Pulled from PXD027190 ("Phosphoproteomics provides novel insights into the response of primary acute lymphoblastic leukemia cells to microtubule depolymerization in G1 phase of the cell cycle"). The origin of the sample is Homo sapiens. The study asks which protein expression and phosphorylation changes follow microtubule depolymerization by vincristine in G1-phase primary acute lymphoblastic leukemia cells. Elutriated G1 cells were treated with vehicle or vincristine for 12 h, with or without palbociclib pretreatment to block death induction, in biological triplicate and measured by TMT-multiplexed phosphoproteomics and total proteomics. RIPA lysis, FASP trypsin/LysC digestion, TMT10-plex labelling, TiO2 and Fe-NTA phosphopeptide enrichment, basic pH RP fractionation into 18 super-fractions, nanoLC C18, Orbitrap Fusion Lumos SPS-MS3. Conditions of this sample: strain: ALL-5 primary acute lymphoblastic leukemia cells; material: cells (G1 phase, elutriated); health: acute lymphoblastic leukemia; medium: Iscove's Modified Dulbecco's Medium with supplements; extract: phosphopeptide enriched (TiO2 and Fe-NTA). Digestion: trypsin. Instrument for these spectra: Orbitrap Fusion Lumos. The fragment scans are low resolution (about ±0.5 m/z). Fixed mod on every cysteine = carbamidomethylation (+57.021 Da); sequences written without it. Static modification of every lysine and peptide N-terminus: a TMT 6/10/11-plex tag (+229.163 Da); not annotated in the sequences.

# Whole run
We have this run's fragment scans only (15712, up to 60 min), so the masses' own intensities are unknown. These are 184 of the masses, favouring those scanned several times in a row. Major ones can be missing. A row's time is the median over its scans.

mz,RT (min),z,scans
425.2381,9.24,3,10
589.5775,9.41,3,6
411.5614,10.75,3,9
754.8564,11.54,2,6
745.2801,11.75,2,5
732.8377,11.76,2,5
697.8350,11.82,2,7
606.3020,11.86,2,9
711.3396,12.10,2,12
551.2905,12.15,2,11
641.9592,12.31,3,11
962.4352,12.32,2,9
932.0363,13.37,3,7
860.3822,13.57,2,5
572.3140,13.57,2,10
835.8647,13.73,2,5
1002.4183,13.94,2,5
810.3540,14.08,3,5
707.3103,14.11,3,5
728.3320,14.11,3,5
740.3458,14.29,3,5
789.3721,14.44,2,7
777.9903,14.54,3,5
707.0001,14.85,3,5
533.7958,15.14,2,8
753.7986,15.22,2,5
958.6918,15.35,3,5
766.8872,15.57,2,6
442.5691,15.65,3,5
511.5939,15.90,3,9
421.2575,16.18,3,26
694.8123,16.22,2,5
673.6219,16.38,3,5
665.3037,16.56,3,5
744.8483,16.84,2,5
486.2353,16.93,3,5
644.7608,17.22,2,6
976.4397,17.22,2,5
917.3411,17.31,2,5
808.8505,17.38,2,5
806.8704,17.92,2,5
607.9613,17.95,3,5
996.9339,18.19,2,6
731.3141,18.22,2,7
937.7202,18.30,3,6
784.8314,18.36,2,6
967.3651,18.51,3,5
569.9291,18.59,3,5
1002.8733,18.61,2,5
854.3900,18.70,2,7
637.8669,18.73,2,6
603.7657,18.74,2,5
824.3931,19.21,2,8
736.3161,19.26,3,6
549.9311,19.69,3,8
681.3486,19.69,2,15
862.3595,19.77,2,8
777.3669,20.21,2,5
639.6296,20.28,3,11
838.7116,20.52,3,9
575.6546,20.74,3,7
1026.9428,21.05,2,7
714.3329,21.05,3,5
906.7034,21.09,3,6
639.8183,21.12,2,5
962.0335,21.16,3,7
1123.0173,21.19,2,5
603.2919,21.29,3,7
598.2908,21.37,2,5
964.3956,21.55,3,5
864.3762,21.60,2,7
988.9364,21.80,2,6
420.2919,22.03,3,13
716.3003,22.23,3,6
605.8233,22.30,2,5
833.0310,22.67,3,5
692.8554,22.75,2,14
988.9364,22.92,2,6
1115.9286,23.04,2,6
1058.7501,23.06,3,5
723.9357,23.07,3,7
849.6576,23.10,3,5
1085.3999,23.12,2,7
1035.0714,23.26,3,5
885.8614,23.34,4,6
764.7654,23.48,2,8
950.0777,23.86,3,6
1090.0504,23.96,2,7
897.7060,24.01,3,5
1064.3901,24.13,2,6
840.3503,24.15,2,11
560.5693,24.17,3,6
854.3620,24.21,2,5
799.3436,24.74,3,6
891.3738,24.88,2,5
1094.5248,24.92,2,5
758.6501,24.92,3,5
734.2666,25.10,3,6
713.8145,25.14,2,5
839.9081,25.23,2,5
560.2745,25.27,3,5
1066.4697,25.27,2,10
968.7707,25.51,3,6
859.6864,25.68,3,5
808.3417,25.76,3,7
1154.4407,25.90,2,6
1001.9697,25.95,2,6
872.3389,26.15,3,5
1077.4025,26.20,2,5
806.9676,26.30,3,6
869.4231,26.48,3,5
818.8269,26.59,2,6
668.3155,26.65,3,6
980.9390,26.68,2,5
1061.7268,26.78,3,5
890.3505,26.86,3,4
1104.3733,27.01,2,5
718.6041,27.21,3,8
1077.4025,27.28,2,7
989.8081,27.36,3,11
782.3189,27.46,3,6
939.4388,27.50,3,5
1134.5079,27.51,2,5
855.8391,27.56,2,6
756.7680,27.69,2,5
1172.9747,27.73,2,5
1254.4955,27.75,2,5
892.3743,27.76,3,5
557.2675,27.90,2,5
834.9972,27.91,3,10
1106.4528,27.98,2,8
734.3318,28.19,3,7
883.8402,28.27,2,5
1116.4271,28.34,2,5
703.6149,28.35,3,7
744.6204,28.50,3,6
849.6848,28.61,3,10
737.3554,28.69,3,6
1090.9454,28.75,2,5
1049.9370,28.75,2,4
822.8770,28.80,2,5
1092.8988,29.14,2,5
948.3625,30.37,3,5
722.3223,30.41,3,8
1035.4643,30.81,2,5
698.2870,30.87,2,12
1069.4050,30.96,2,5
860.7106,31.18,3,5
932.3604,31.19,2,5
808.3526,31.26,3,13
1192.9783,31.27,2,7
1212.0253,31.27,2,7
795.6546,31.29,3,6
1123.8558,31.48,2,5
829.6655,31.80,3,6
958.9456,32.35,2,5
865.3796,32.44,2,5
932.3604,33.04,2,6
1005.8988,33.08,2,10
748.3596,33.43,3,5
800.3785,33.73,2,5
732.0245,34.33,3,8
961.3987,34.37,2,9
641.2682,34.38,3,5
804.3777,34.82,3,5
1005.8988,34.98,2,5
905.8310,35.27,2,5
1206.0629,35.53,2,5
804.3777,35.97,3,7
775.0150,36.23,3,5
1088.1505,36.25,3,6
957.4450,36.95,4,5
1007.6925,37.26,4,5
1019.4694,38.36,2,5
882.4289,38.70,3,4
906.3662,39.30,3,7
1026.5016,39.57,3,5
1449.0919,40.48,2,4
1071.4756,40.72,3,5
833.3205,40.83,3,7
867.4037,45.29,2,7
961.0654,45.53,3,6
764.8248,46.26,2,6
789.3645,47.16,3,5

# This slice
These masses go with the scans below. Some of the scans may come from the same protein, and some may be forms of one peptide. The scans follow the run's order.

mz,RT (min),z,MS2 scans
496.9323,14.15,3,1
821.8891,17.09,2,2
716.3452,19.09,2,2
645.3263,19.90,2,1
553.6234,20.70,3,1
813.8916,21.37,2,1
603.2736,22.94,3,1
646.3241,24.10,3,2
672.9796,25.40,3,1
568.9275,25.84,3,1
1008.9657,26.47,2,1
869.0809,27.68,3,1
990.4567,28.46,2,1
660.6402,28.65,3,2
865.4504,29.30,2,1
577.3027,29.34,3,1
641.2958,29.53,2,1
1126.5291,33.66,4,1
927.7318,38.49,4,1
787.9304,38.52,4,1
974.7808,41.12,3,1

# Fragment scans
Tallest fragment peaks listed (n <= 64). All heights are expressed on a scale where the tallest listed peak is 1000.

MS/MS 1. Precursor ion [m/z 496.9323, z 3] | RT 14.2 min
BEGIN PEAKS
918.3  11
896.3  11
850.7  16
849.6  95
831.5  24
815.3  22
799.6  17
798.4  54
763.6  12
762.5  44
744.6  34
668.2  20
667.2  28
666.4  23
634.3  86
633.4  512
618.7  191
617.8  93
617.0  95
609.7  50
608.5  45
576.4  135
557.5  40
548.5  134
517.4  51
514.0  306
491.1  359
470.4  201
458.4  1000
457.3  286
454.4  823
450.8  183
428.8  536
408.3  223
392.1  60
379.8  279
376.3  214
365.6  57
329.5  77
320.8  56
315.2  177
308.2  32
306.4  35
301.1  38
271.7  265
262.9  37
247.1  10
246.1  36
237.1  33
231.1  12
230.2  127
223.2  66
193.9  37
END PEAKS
Match: RSS[+79.9663]SEGLSK (prob. 0.75); or RS[+79.9663]SSEGLSK (prob. 0.25)
The peaks do not settle the modification site.
Ions assigned under the best match: 193.9 [b1++]; 237.1 [b2++]; 271.7 [b3-H3PO4++]; 315.2 [b4-H3PO4++]; 320.8 [b3++]; 376.3 [y1]; 379.8 [b5-H3PO4++]; 408.3 [b6-H3PO4++]; 428.8 [b5++]; 457.3 [b6++]; 491.1 [precursor-H2O+++]; 514.0 [b7++]; 548.5 [b8-H2O++]; 557.5 [b8++]; 576.4 [y3]; 633.4 [y4]; 634.3 [y4 isotope]; 762.5 [y5]; 763.6 [y5 isotope]; 831.5 [y6-H2O]; 849.6 [y6]; 850.7 [y6 isotope]

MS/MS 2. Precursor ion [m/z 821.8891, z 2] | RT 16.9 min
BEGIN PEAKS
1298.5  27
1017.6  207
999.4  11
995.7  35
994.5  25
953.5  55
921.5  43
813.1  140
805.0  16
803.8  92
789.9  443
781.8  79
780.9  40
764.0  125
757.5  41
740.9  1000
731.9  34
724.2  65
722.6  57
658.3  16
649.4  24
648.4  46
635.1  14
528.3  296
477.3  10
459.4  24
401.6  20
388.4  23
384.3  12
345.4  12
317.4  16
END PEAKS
Match: SAAS[+79.9663]PVVSSM[+15.9949]PER (prob. 0.99)
Ions assigned: 384.3 [y3-NH3]; 388.4 [b2]; 459.4 [b3]; 528.3 [b4-H3PO4]; 722.6 [y6]; 813.1 [precursor-H2O++]; 921.5 [b7]; 1017.6 [y9]

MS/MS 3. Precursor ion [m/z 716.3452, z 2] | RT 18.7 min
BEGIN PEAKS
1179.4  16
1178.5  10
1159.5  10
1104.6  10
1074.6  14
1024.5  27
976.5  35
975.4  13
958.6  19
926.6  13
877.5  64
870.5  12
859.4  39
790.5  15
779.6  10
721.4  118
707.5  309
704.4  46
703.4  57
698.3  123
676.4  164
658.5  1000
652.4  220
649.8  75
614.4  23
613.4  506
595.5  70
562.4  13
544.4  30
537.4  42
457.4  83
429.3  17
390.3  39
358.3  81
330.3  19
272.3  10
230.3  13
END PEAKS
Match: QVSS[+79.9663]PSFTNR (prob. 0.95)
Ions assigned: 330.3 [a1]; 358.3 [b1]; 390.3 [y3]; 457.4 [b2]; 537.4 [y4]; 544.4 [b3]; 613.4 [b4-H3PO4]; 614.4 [b4-H3PO4 isotope]; 703.4 [y6-H2O]; 707.5 [precursor-H2O++]; 721.4 [y6]; 976.5 [y9-H3PO4]; 1024.5 [b7-H2O]

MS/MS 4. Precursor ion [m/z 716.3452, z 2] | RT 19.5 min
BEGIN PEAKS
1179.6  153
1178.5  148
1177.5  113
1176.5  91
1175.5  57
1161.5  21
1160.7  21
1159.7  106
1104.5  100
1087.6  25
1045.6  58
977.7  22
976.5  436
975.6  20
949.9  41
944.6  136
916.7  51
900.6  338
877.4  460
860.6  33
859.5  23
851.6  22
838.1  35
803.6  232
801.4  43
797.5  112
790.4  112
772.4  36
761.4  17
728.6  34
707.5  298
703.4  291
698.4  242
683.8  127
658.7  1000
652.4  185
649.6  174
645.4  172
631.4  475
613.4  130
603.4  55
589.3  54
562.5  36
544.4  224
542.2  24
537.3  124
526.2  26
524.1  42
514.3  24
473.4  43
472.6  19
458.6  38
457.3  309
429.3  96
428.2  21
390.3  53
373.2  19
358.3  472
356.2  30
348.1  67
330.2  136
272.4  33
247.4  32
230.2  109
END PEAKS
Same precursor as scan 3. A modification may sit on another residue here, which would move the fragments between the two sites. Recurring here: scan 3's b1, b2, b3, y3 and y4.
Match: QVSSPS[+79.9663]FTNR (prob. 0.98)
Ions assigned: 330.2 [a1]; 358.3 [b1]; 373.2 [y3-NH3]; 390.3 [y3]; 429.3 [a2]; 457.3 [b2]; 526.2 [b3-H2O]; 537.3 [y4]; 544.4 [b3]; 603.4 [a4]; 613.4 [b4-H2O]; 631.4 [b4]; 703.4 [y6-H3PO4]; 707.5 [precursor-H2O++]; 790.4 [y7-H3PO4]; 797.5 [b6-H3PO4]; 801.4 [y6]; 877.4 [y8-H3PO4]; 944.6 [b7-H3PO4]; 976.5 [y9-H3PO4]; 977.7 [y9-H3PO4 isotope]; 1045.6 [b8-H3PO4]; 1159.7 [b9-H3PO4]; 1160.7 [b9-H3PO4 isotope]

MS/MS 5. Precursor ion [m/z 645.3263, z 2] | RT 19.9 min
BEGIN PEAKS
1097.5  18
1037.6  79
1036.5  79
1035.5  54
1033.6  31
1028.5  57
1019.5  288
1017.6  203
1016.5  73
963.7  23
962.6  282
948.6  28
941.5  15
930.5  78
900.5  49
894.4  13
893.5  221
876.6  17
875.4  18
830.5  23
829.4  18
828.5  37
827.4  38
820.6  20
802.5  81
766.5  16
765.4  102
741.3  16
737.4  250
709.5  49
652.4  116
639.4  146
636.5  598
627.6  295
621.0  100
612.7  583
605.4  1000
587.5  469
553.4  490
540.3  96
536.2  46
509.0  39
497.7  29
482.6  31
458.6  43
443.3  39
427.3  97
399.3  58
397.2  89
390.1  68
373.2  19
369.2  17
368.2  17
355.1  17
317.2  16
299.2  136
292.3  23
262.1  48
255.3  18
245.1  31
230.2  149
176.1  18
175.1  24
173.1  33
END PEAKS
Match: S[+79.9663]QLVYQSR (prob. 0.99)
Ions assigned: 175.1 [y1]; 245.1 [y2-NH3]; 262.1 [y2]; 390.1 [y3]; 397.2 [b1]; 427.3 [b2-H3PO4]; 536.2 [y4-NH3]; 540.3 [b3-H3PO4]; 553.4 [y4]; 636.5 [precursor-H2O++]; 639.4 [b4-H3PO4]; 652.4 [y5]; 709.5 [a4]; 737.4 [b4]; 765.4 [y6]; 766.5 [y6 isotope]; 802.5 [b5-H3PO4]; 893.5 [y7]; 894.4 [y7 isotope]; 900.5 [b5]; 930.5 [b6-H3PO4]; 1017.6 [b7-H3PO4]; 1028.5 [b6]

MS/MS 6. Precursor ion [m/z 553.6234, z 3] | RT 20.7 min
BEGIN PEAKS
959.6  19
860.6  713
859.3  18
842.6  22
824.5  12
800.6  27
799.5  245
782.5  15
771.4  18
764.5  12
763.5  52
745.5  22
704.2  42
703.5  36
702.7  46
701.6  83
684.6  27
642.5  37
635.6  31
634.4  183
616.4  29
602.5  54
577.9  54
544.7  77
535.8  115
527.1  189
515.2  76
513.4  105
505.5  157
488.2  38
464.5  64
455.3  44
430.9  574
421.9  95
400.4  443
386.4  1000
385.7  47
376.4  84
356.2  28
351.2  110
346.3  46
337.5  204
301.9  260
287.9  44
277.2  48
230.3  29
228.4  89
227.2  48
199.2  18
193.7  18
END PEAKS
Match: RS[+79.9663]FVPEEEK (prob. 0.99)
Ions assigned: 228.4 [b2-H3PO4++]; 301.9 [b3-H3PO4++]; 351.2 [b3++ or b4-H3PO4++]; 376.4 [y1]; 386.4 [b1]; 400.4 [b4++]; 421.9 [y5-H2O++]; 430.9 [y5++]; 455.3 [b2-H3PO4]; 464.5 [b6-H3PO4++]; 505.5 [y2]; 513.4 [b6++]; 577.9 [b7++]; 602.5 [b3-H3PO4]; 616.4 [y3-H2O]; 634.4 [y3]; 635.6 [y3 isotope]; 642.5 [b8++]; 701.6 [b4-H3PO4]; 702.7 [b4-H3PO4 isotope]; 745.5 [y4-H2O]; 763.5 [y4]; 764.5 [y4 isotope]; 799.5 [b4]; 800.6 [b4 isotope]; 842.6 [y5-H2O]; 860.6 [y5]; 959.6 [y6]

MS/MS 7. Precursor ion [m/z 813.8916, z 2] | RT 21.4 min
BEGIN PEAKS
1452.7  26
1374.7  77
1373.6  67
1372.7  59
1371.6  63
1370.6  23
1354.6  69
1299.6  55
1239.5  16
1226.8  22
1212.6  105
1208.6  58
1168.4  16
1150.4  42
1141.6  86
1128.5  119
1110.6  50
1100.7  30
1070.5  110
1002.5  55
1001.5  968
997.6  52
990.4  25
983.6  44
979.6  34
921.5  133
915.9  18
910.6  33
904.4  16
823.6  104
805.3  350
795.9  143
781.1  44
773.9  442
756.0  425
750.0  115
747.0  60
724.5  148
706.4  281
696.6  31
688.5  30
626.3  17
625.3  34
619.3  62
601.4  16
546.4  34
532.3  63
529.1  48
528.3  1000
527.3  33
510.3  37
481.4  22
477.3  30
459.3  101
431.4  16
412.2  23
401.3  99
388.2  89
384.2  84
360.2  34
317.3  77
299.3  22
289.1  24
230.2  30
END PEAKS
Against scan 2, the neutral mass is about 15.99 Da lighter. The peaks in common include that scan's b2, b3 and b7. Shifted by that mass: that scan's y6 to 706.4, y9 to 1001.5.
Match: SAAS[+79.9663]PVVSSMPER (prob. 0.99)
Ions assigned: 289.1 [a1]; 317.3 [b1]; 360.2 [a2]; 384.2 [y3-NH3]; 388.2 [b2]; 401.3 [y3]; 431.4 [a3]; 459.3 [b3]; 528.3 [b4-H3PO4]; 532.3 [y4]; 619.3 [y5]; 625.3 [b5-H3PO4]; 688.5 [y6-H2O]; 706.4 [y6]; 724.5 [b6-H3PO4]; 823.6 [b7-H3PO4]; 910.6 [b8-H3PO4]; 921.5 [b7]; 983.6 [y9-H2O]; 997.6 [b9-H3PO4]; 1001.5 [y9]; 1002.5 [y9 isotope]; 1070.5 [y10-H3PO4]; 1128.5 [b10-H3PO4]; 1141.6 [y11-H3PO4]; 1150.4 [y10-H2O]; 1208.6 [b10-H2O]; 1212.6 [y12-H3PO4]; 1354.6 [b12-H3PO4]; 1452.7 [b12]

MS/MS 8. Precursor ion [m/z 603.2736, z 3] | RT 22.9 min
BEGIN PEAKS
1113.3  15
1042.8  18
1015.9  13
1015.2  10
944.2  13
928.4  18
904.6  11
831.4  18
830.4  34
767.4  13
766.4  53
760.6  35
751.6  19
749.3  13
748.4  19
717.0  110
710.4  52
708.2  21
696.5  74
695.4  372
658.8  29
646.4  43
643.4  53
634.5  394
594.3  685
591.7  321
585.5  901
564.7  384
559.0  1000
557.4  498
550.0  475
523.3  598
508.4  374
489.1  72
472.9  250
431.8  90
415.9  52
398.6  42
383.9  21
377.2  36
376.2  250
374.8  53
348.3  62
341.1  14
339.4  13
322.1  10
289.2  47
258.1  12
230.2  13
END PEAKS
Match: SESLS[+79.9663]DNATAFSNR (prob. 0.40); or S[+79.9663]ESLSDNATAFSNR (prob. 0.35); or SES[+79.9663]LSDNATAFSNR (prob. 0.20)
The peaks do not settle the modification site.
Ions assigned under the best match: 348.3 [y6++]; 374.8 [y7-H2O++]; 376.2 [y3]; 377.2 [y3 isotope]; 383.9 [y7++]; 431.8 [y8-H2O++]; 472.9 [b7-H3PO4++]; 508.4 [b8-H3PO4++]; 523.3 [y4]; 557.4 [b8++]; 559.0 [b9-H3PO4++]; 594.3 [y5]; 634.5 [b10-H2O++]; 643.4 [b10++]; 646.4 [b4]; 695.4 [y6]; 696.5 [y6 isotope]; 717.0 [b11++]; 760.6 [b12++]; 766.4 [y7]; 767.4 [y7 isotope]; 830.4 [b6-H3PO4]; 831.4 [b6-H3PO4 isotope]; 928.4 [b6]

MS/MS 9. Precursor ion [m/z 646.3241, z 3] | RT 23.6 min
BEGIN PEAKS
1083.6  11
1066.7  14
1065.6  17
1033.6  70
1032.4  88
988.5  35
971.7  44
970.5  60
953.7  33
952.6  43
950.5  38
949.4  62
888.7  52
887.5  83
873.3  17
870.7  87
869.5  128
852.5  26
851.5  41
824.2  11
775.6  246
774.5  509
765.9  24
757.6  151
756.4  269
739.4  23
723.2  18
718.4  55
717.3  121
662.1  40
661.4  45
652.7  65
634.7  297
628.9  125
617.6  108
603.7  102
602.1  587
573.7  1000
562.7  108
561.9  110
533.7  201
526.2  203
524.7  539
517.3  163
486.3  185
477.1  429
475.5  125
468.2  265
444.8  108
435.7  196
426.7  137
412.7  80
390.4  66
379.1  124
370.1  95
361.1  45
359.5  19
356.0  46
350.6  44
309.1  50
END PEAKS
Match: ASSPS[+79.9663]PLTIGTPESQR (prob. 0.50); or ASS[+79.9663]PSPLTIGTPESQR (prob. 0.35); or AS[+79.9663]SPSPLTIGTPESQR (prob. 0.10)
The peaks do not settle the modification site.
Ions assigned under the best match: 390.4 [y3]; 475.5 [b3 or b7++]; 477.1 [b8-H3PO4++]; 526.2 [b8++]; 533.7 [b9-H3PO4++]; 561.9 [b10-H3PO4++]; 573.7 [b9-H2O++]; 602.1 [b10-H2O++]; 634.7 [y12-H3PO4++]; 717.3 [y6]; 718.4 [y6 isotope]; 739.4 [b5]; 756.4 [y7-H2O]; 757.6 [y7-H2O isotope]; 774.5 [y7]; 851.5 [b7-H3PO4]; 852.5 [b7-H3PO4 isotope]; 869.5 [y8-H2O]; 870.7 [y8-H2O isotope]; 887.5 [y8]; 888.7 [y8 isotope]; 949.4 [b7]; 950.5 [b7 isotope]; 952.6 [b8-H3PO4]; 953.7 [b8-H3PO4 isotope]; 988.5 [y9]; 1065.6 [b9-H3PO4]

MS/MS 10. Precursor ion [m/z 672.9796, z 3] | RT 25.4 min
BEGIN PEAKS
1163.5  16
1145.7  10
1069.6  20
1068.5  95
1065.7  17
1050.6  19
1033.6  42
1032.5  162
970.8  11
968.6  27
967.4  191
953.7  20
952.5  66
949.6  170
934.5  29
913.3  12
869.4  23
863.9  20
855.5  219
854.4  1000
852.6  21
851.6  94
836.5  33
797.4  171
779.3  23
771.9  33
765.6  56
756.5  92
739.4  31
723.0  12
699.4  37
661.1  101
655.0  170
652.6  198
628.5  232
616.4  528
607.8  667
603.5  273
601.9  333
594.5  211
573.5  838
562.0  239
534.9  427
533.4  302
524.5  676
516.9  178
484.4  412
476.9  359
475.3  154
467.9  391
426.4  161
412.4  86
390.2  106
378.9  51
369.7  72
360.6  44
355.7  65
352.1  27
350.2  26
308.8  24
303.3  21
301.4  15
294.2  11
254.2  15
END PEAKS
Match: ASSPS[+79.9663]PLTIGT[+79.9663]PESQR (prob. 0.80); or ASS[+79.9663]PSPLTIGT[+79.9663]PESQR (prob. 0.10)
The peaks do not settle the modification site.
Ions assigned under the best match: 303.3 [y2]; 308.8 [y5++]; 350.2 [y6-H3PO4++]; 378.9 [y7-H3PO4++]; 390.2 [y3]; 426.4 [b7-H3PO4++]; 475.3 [b3]; 476.9 [b8-H3PO4++]; 484.4 [y8++]; 516.9 [b8-H2O++]; 533.4 [b9-H3PO4++]; 534.9 [y9++]; 562.0 [b10-H3PO4++]; 573.5 [b9-H2O++]; 601.9 [b10-H2O++]; 616.4 [y5]; 652.6 [b11-H3PO4++]; 699.4 [y6-H3PO4]; 739.4 [b5]; 756.5 [y7-H3PO4]; 765.6 [b13-H3PO4++]; 771.9 [y13++]; 779.3 [y6-H2O]; 797.4 [y6]; 836.5 [b6]; 851.6 [b7-H3PO4]; 852.6 [b7-H3PO4 isotope]; 854.4 [y7]; 855.5 [y7 isotope]; 869.4 [y8-H3PO4]; 949.6 [b7]; 952.5 [b8-H3PO4]; 953.7 [b8-H3PO4 isotope]; 967.4 [y8]; 968.6 [y8 isotope]; 1032.5 [b8-H2O]; 1033.6 [b8-H2O isotope]; 1065.7 [b9-H3PO4]; 1068.5 [y9]; 1069.6 [y9 isotope]

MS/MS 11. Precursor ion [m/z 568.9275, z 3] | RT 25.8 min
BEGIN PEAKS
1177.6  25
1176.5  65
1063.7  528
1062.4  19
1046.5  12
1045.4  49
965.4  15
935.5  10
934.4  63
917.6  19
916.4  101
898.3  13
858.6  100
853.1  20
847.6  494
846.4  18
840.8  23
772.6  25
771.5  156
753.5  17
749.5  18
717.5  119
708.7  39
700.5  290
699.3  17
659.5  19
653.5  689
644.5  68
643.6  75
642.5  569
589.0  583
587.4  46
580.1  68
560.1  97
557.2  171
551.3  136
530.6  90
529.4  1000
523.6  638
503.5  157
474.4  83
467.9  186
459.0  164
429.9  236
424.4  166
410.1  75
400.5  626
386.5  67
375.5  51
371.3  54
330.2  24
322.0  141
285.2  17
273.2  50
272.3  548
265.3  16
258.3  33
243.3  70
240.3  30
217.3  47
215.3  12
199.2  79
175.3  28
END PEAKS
Match: SS[+79.9663]TDFSELEQPR (prob. 0.55); or S[+79.9663]STDFSELEQPR (prob. 0.30); or SST[+79.9663]DFSELEQPR (prob. 0.10)
The peaks do not settle the modification site.
Ions assigned under the best match: 175.3 [y1]; 272.3 [y2]; 322.0 [y5++]; 400.5 [y3]; 424.4 [b5++]; 429.9 [y7++]; 459.0 [b6-H2O++]; 467.9 [b6++]; 503.5 [y8++]; 523.6 [b7-H2O++]; 529.4 [y4]; 530.6 [y4 isotope]; 580.1 [b8-H2O++]; 589.0 [b8++]; 642.5 [y5]; 643.6 [y5 isotope]; 653.5 [b9++]; 700.5 [b4]; 708.7 [b10-H2O++]; 771.5 [y6]; 772.6 [y6 isotope]; 847.6 [b5]; 858.6 [y7]; 934.4 [b6]; 935.5 [b6 isotope]; 1063.7 [b7]; 1176.5 [b8]; 1177.6 [b8 isotope]

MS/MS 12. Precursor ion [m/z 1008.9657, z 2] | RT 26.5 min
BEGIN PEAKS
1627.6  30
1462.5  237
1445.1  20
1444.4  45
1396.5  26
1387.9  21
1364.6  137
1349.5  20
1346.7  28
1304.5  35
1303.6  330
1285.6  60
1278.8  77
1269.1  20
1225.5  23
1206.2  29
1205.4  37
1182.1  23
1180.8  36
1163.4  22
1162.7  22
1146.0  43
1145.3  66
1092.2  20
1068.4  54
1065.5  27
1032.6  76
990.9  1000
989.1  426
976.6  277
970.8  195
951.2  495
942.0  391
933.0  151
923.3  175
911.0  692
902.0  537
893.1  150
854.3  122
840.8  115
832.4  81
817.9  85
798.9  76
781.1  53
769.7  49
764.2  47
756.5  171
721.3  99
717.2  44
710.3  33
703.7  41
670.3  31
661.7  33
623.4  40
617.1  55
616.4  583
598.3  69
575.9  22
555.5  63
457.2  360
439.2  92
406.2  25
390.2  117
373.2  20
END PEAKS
Match: ASS[+79.9663]PSPLTIGT[+79.9663]PESQR (prob. 0.75); or AS[+79.9663]SPSPLTIGT[+79.9663]PESQR (prob. 0.10)
The peaks do not settle the modification site.
Ions assigned under the best match: 373.2 [y3-NH3]; 390.2 [y3]; 457.2 [b3-H3PO4]; 598.3 [y5-H2O]; 616.4 [y5]; 721.3 [b5-H2O]; 756.5 [y7-H3PO4]; 854.3 [y7]; 1032.6 [b8-H2O]; 1065.5 [b9-H3PO4]; 1068.4 [y9]; 1180.8 [y11-H3PO4]; 1278.8 [y11]; 1303.6 [b11-H3PO4]; 1304.5 [b11-H3PO4 isotope]; 1364.6 [y13-H3PO4]; 1462.5 [y13]; 1627.6 [b13]

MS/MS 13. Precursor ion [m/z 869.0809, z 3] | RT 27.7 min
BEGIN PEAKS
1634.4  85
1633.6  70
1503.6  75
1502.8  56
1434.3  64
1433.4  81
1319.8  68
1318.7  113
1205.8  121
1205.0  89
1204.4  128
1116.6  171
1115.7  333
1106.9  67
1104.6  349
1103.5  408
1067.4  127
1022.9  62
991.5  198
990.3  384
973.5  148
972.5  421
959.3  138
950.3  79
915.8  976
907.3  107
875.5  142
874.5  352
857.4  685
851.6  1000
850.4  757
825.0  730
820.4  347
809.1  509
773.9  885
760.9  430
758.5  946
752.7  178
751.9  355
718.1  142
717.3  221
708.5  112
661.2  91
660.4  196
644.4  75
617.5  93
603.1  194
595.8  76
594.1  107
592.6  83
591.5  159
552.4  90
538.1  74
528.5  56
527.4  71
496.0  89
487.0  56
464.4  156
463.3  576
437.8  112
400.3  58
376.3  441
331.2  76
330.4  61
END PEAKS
Match: NSADDEELTNDSLTLS[+79.9663]QSK (prob. 0.98)
Ions assigned: 376.3 [y1]; 437.8 [y6-H3PO4++]; 463.3 [y2]; 464.4 [y2 isotope]; 487.0 [y6++]; 538.1 [y8-H3PO4++]; 552.4 [b8++]; 591.5 [y3]; 594.1 [b9-H2O++]; 595.8 [y9-H3PO4++]; 603.1 [b9++]; 644.4 [y9++]; 660.4 [y4-H3PO4]; 661.2 [y4-H3PO4 isotope]; 708.5 [b11-H2O++]; 717.3 [b11++]; 751.9 [y11++]; 758.5 [y4]; 760.9 [b12++]; 874.5 [y6-H3PO4]; 875.5 [y6-H3PO4 isotope]; 959.3 [b16-H3PO4++]; 972.5 [y6]; 973.5 [y6 isotope]; 990.3 [b7]; 991.5 [b7 isotope]; 1022.9 [b17-H3PO4++]; 1103.5 [b8]; 1104.6 [b8 isotope]; 1115.7 [b18++]; 1318.7 [b10]; 1319.8 [b10 isotope]; 1502.8 [y11]; 1503.6 [b12-NH3]; 1633.6 [b13]

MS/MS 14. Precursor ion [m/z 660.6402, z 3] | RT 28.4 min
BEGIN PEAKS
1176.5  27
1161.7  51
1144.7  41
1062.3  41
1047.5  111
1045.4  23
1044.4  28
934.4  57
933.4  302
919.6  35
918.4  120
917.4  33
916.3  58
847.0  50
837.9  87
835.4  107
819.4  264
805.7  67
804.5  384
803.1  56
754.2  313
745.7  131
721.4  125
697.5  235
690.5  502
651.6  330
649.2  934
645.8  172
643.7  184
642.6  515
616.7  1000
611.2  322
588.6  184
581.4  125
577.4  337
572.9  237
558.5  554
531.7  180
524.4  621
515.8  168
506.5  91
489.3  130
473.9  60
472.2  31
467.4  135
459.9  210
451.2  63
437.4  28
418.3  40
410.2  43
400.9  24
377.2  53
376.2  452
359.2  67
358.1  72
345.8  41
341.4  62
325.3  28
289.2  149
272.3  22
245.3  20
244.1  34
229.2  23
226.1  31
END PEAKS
Match: EFALNNENYS[+79.9663]LSNR (prob. 0.98)
Ions assigned: 245.3 [y4++]; 272.3 [y2-NH3]; 289.2 [y2]; 358.1 [y3-H2O]; 376.2 [y3]; 377.2 [y3 isotope]; 418.3 [y7-H3PO4++]; 459.9 [b6++]; 467.4 [y7++]; 489.3 [y4]; 524.4 [b7++]; 531.7 [y8++]; 577.4 [b3]; 581.4 [b8++]; 588.6 [y9++]; 645.8 [y10++]; 690.5 [b4]; 697.5 [b10-H3PO4++]; 721.4 [y6-H3PO4]; 754.2 [b11-H3PO4++]; 804.5 [b5]; 805.7 [b5 isotope]; 819.4 [y6]; 835.4 [y7-H3PO4]; 918.4 [b6]; 919.6 [b6 isotope]; 933.4 [y7]; 934.4 [y7 isotope]; 1044.4 [y8-H2O]; 1045.4 [y8-H2O isotope]; 1047.5 [b7]; 1062.3 [y8]; 1161.7 [b8]; 1176.5 [y9]

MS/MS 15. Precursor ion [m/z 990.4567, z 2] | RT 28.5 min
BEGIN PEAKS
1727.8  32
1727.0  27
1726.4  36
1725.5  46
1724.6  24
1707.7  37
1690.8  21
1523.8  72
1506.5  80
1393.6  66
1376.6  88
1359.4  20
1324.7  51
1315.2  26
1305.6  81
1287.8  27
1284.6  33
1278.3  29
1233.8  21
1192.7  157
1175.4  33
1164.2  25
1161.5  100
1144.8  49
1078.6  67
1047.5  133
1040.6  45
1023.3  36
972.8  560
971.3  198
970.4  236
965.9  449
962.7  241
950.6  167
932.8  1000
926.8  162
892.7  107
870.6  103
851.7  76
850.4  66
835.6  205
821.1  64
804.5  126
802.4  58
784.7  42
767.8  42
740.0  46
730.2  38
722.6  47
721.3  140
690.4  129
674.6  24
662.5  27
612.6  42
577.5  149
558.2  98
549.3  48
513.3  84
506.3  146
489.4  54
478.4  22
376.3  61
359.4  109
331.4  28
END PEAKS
The same neutral mass as scan 14, at another charge and at about the same time. Shared peaks include that scan's b3, b4, b5, b7, b8, y3 and y4.
Match: EFALNNENYS[+79.9663]LSNR (prob. 0.95)
Ions assigned: 359.4 [b1]; 376.3 [y3]; 478.4 [a2]; 489.4 [y4]; 506.3 [b2]; 549.3 [a3]; 558.2 [y5-H3PO4]; 577.5 [b3]; 662.5 [a4]; 690.4 [b4]; 721.3 [y6-H3PO4]; 804.5 [b5]; 1047.5 [b7]; 1078.6 [y9-H3PO4]; 1161.5 [b8]; 1192.7 [y10-H3PO4]; 1305.6 [y11-H3PO4]; 1324.7 [b9]; 1376.6 [y12-H3PO4]; 1393.6 [b10-H3PO4]; 1523.8 [y13-H3PO4]; 1707.7 [b13-H3PO4]

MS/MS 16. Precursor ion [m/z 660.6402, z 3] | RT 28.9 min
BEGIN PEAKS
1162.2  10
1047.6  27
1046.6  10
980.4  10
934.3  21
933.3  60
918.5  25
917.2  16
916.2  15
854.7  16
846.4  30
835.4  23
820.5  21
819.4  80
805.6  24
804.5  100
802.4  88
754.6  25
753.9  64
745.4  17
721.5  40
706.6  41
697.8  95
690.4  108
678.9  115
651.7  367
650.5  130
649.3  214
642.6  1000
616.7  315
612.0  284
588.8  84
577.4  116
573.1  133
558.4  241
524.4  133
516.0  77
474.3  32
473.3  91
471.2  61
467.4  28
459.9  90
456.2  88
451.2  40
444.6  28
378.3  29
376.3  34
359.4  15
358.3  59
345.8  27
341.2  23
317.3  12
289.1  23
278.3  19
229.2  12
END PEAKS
Same precursor as scan 14 and at about the same time. A modification may sit on another residue here, which would move the fragments between the two sites. Shared peaks include that scan's b6++, b7, b7++, y2, y6, y7, y7++ and y9++.
Match: EFALNNENYSLS[+79.9663]NR (prob. 0.70); or EFALNNENYS[+79.9663]LSNR (prob. 0.30)
The peaks do not settle the modification site.
Ions assigned under the best match: 289.1 [y2]; 358.3 [y3-H3PO4]; 456.2 [y3]; 459.9 [b6++]; 467.4 [y7++]; 471.2 [y4-H3PO4]; 524.4 [b7++]; 558.4 [y5-H3PO4]; 577.4 [b3]; 588.8 [y9++]; 690.4 [b4]; 706.6 [b10++]; 721.5 [y6-H3PO4]; 753.9 [b11-H2O++]; 802.4 [y6-NH3 or y13-H2O++]; 804.5 [b5]; 805.6 [b5 isotope]; 819.4 [y6]; 820.5 [y6 isotope]; 835.4 [y7-H3PO4]; 846.4 [b12++]; 918.5 [b6]; 933.3 [y7]; 934.3 [y7 isotope]; 1047.6 [b7]

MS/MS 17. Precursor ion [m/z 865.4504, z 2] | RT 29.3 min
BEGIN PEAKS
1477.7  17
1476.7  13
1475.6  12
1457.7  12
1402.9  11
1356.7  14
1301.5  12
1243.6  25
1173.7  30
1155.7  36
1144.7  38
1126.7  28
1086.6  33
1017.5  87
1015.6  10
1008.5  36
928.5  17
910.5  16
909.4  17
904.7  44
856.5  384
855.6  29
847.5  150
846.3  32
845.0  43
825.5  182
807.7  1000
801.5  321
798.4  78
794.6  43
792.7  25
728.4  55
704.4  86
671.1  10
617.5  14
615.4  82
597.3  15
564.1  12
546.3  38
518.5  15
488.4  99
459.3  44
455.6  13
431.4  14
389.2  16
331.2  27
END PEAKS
Match: TQSS[+79.9663]LTVSEVLTR (prob. 0.98)
Ions assigned: 331.2 [b1]; 459.3 [b2]; 488.4 [y4]; 546.3 [b3]; 615.4 [b4-H3PO4]; 704.4 [y6]; 728.4 [b5-H3PO4]; 798.4 [a5]; 856.5 [precursor-H2O++]; 904.7 [y8]; 909.4 [b6-H2O]; 928.5 [b7-H3PO4]; 1008.5 [b7-H2O]; 1015.6 [b8-H3PO4]; 1017.5 [y9]; 1086.6 [y10-H3PO4]; 1144.7 [b9-H3PO4]; 1173.7 [y11-H3PO4]; 1243.6 [b10-H3PO4]; 1356.7 [b11-H3PO4]

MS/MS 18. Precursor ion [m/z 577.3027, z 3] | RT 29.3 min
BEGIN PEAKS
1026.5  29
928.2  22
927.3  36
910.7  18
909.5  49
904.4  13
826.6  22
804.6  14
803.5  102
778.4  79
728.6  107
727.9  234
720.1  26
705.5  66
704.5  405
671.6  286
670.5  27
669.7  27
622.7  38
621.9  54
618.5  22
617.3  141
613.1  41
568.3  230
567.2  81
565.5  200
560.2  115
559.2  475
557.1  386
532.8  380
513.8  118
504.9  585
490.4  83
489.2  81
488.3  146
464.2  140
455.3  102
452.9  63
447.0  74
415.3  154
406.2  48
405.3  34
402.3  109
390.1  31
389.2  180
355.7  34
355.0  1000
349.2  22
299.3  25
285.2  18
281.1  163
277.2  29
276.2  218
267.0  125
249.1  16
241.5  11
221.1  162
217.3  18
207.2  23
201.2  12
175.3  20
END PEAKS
Match: TQS[+79.9663]SLTVSEVLTR (prob. 0.45); or TQSS[+79.9663]LTVSEVLTR (prob. 0.40); or T[+79.9663]QSSLTVSEVLTR (prob. 0.10)
The peaks do not settle the modification site.
Ions assigned under the best match: 276.2 [y2]; 389.2 [y3]; 390.1 [y3 isotope]; 402.3 [y7++]; 415.3 [b6-H3PO4++]; 452.9 [y8++]; 455.3 [b6-H2O++]; 464.2 [b6++]; 488.3 [y4]; 504.9 [b7-H2O++]; 513.8 [b7++]; 557.1 [b8++]; 617.3 [y5]; 618.5 [y5 isotope]; 621.9 [b9++]; 671.6 [b10++]; 704.5 [y6]; 705.5 [y6 isotope]; 727.9 [b11++]; 778.4 [b12++]; 803.5 [y7]; 804.6 [y7 isotope]; 909.5 [b6-H2O]; 910.7 [b6-H2O isotope]; 1026.5 [b7]

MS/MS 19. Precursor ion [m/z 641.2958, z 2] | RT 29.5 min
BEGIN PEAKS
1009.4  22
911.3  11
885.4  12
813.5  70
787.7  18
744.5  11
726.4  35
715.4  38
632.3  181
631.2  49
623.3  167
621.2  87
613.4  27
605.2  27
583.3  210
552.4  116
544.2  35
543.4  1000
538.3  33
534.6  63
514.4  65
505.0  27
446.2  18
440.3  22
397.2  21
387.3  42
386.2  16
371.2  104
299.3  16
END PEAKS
Match: S[+79.9663]FSIS[+79.9663]PVR (prob. 0.99)
Ions assigned: 371.2 [y3]; 397.2 [b1]; 440.3 [y4-H3PO4]; 446.2 [b2-H3PO4]; 538.3 [y4]; 544.2 [b2]; 613.4 [b3-H2O]; 631.2 [b3]; 632.3 [precursor-H2O++]; 726.4 [b4-H2O]; 813.5 [b5-H3PO4]; 885.4 [y7]; 911.3 [b5]; 1009.4 [b7-H3PO4]

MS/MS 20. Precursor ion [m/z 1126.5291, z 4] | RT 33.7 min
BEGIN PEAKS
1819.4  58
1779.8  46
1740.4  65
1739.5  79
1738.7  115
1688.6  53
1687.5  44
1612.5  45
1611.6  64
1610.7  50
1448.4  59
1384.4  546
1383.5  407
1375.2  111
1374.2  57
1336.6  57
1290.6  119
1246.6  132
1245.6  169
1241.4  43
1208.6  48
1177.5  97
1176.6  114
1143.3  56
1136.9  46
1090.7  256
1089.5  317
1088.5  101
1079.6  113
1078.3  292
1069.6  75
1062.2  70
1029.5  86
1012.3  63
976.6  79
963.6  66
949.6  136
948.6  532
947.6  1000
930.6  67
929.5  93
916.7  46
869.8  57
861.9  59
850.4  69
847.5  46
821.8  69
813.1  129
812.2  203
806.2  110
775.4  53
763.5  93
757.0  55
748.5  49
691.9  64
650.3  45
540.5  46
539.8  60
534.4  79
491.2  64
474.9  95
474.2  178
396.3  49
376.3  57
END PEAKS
Match: NQMGDSNISS[+79.9663]PGLQPSTQLSNLGSTETLEEMPSGSQDK (prob. 0.75); or NQMGDSNIS[+79.9663]SPGLQPSTQLSNLGSTETLEEMPSGSQDK (prob. 0.10)
The peaks do not settle the modification site.
Ions assigned under the best match: 376.3 [y1]; 474.2 [y2-NH3 or y7++]; 491.2 [y2]; 539.8 [y8++]; 763.5 [y5]; 775.4 [b5]; 850.4 [y6]; 929.5 [y7-H2O]; 930.6 [y7-H2O isotope]; 947.6 [y7]; 948.6 [y7 isotope]; 976.6 [b7]; 1089.5 [b8]; 1090.7 [b8 isotope]; 1241.4 [b22-H3PO4++]; 1245.6 [b10-H3PO4]; 1246.6 [b10-H3PO4 isotope]; 1336.6 [y10]; 1374.2 [y24-H2O++]; 1383.5 [y24++]; 1610.7 [b13]; 1738.7 [b14]; 1739.5 [b14 isotope]

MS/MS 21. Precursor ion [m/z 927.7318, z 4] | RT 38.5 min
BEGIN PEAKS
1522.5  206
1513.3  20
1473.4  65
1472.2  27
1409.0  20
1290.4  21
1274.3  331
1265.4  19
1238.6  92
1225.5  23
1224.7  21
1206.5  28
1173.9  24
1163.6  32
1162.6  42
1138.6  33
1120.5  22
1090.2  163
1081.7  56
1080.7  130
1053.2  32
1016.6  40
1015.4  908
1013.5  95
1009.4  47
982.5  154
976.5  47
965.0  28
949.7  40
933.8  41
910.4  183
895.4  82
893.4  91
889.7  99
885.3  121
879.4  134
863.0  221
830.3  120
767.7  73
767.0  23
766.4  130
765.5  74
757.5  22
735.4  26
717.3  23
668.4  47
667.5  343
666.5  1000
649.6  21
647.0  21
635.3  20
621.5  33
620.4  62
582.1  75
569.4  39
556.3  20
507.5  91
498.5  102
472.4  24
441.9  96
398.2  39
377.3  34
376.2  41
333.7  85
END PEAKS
Match: HAPTYTIPLS[+79.9663]PVLS[+79.9663]PTLPAEAPTAQVPPSLPR (prob. 0.75)
Ions assigned: 333.7 [y6++]; 441.9 [b6-H2O++]; 472.4 [y4]; 498.5 [b7-H2O++]; 507.5 [b7++]; 569.4 [y5]; 647.0 [b10-H3PO4++]; 666.5 [y6]; 667.5 [y6 isotope]; 765.5 [y7]; 766.4 [y15++]; 885.3 [b14-H3PO4++]; 893.4 [y8]; 982.5 [b15++]; 1013.5 [b7]; 1080.7 [b17-H2O++]; 1162.6 [y11]; 1163.6 [y11 isotope]; 1173.9 [b19++]; 1224.7 [b21-H3PO4++]; 1472.2 [b25++]

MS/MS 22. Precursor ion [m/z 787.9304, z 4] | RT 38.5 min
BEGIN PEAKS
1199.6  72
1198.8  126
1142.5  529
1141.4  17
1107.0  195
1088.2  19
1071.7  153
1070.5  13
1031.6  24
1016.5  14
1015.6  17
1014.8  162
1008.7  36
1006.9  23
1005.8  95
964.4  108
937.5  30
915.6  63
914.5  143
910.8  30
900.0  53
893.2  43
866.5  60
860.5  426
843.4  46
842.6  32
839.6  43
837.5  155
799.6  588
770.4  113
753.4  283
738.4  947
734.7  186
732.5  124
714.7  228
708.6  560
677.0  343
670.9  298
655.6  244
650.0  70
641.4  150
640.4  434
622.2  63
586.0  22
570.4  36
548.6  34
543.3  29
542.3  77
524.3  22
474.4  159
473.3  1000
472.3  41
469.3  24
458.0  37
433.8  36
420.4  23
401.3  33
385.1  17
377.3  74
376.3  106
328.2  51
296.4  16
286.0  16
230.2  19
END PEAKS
Match: DTEEPLPVKESDQTLAALLS[+79.9663]PK (prob. 0.99)
Ions assigned: 328.2 [y4-H3PO4++]; 376.3 [y1]; 420.4 [y6-H3PO4++]; 433.8 [y5++]; 469.3 [y6++]; 473.3 [y2]; 474.4 [y2 isotope]; 542.3 [y3-H3PO4]; 543.3 [y3-H3PO4 isotope]; 640.4 [y3]; 641.4 [y3 isotope]; 655.6 [y4-H3PO4]; 734.7 [b9++]; 753.4 [y4]; 839.6 [y6-H3PO4]; 842.6 [b11++]; 866.5 [y5]; 900.0 [b12++]; 914.5 [b6]; 915.6 [b6 isotope]; 937.5 [y6]; 964.4 [b13++]; 1005.8 [b14-H2O++]; 1008.7 [y7]; 1014.8 [b14++]; 1107.0 [b16++]; 1142.5 [b17++]; 1198.8 [b18++]

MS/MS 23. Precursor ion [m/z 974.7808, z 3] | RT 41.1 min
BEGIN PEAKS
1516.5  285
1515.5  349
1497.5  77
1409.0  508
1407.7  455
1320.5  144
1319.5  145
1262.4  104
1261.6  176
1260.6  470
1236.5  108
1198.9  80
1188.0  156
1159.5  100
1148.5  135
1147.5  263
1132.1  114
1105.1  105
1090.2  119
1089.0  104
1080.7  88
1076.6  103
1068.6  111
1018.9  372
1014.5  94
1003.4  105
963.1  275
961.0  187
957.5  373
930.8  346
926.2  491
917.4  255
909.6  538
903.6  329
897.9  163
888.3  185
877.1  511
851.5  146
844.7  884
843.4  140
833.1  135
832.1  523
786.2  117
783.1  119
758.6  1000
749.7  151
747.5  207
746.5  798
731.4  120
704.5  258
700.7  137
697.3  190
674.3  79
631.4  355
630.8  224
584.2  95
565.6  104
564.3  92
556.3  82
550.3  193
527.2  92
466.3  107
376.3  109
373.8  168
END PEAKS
Match: AELMGISTDIFPVDNSDTSS[+79.9663]SVDGR (prob. 0.40); or AELMGISTDIFPVDNSDTSSS[+79.9663]VDGR (prob. 0.35); or AELMGISTDIFPVDNSDTS[+79.9663]SSVDGR (prob. 0.20)
The peaks do not settle the modification site.
Ions assigned under the best match: 674.3 [b4]; 704.5 [b11++]; 731.4 [b5]; 758.6 [y14++]; 783.1 [y15-H3PO4++]; 832.1 [y15++]; 888.3 [y8]; 961.0 [b16++]; 1003.4 [y9]; 1014.5 [b8-H2O]; 1068.6 [b18++]; 1090.2 [y10]; 1147.5 [b9]; 1148.5 [b9 isotope]; 1260.6 [b10]; 1261.6 [b10 isotope]; 1319.5 [y12]; 1320.5 [y12 isotope]; 1407.7 [b11]; 1497.5 [y14-H2O]; 1515.5 [y14]; 1516.5 [y14 isotope]

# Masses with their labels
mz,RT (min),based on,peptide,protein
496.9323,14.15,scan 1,RSS[+79.9663]SEGLSK (site uncertain),LUZP1
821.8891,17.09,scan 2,SAAS[+79.9663]PVVSSM[+15.9949]PER,SON
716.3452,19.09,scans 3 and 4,QVSSPS[+79.9663]FTNR,LUZP1
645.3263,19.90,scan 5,S[+79.9663]QLVYQSR,LGALS3BP
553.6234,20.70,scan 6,RS[+79.9663]FVPEEEK,PHF14
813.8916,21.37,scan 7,SAAS[+79.9663]PVVSSMPER,SON
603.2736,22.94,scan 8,SESLS[+79.9663]DNATAFSNR (site uncertain),VAMP4
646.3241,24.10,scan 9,ASSPS[+79.9663]PLTIGTPESQR (site uncertain),DCP1A
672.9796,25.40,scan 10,ASSPS[+79.9663]PLTIGT[+79.9663]PESQR (site uncertain),DCP1A
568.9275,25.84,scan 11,SS[+79.9663]TDFSELEQPR (site uncertain),LUZP1
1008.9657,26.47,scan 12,ASS[+79.9663]PSPLTIGT[+79.9663]PESQR (site uncertain),DCP1A
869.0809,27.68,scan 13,NSADDEELTNDSLTLS[+79.9663]QSK,PHF14
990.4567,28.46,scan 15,EFALNNENYS[+79.9663]LSNR,LUZP1
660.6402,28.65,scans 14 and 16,EFALNNENYS[+79.9663]LSNR,LUZP1
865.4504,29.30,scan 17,TQSS[+79.9663]LTVSEVLTR,LUZP1
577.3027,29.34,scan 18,TQS[+79.9663]SLTVSEVLTR (site uncertain),LUZP1
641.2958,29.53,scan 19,S[+79.9663]FSIS[+79.9663]PVR,SON
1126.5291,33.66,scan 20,NQMGDSNISS[+79.9663]PGLQPSTQLSNLGSTETLEEMPSGSQDK (site uncertain),DCP1A
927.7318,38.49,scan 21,HAPTYTIPLS[+79.9663]PVLS[+79.9663]PTLPAEAPTAQVPPSLPR (uncertain),"DCP1A, if the peptide is right"
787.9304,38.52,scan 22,DTEEPLPVKESDQTLAALLS[+79.9663]PK,SON
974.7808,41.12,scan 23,AELMGISTDIFPVDNSDTSS[+79.9663]SVDGR (site uncertain),PHF14

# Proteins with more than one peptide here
- Scans 1, 3, 4, 11, 14, 15, 16, 17 and 18: 5 peptides of Leucine zipper protein 1 (LUZP1, Q86V48). These scans cover residues 406-429, 572-580, 956-967 and 993-1005 of its 1076 residues.
- Scans 2, 7, 19 and 22: 3 peptides of Protein SON (SON, P18583). These scans cover residues 1678-1699, 1766-1778 and 2009-2016 of its 2426 residues.
- Scans 6, 13 and 23: 3 peptides of PHD finger protein 14 (PHF14, O94880). These scans cover residues 279-297, 583-607 and 834-842 of its 948 residues.
- Scans 9, 10, 12 and 20: 2 peptides of mRNA-decapping enzyme 1A (DCP1A, Q9NPI6). These scans cover residues 171-208 and 521-536 of its 582 residues. Scan 21 may belong here too.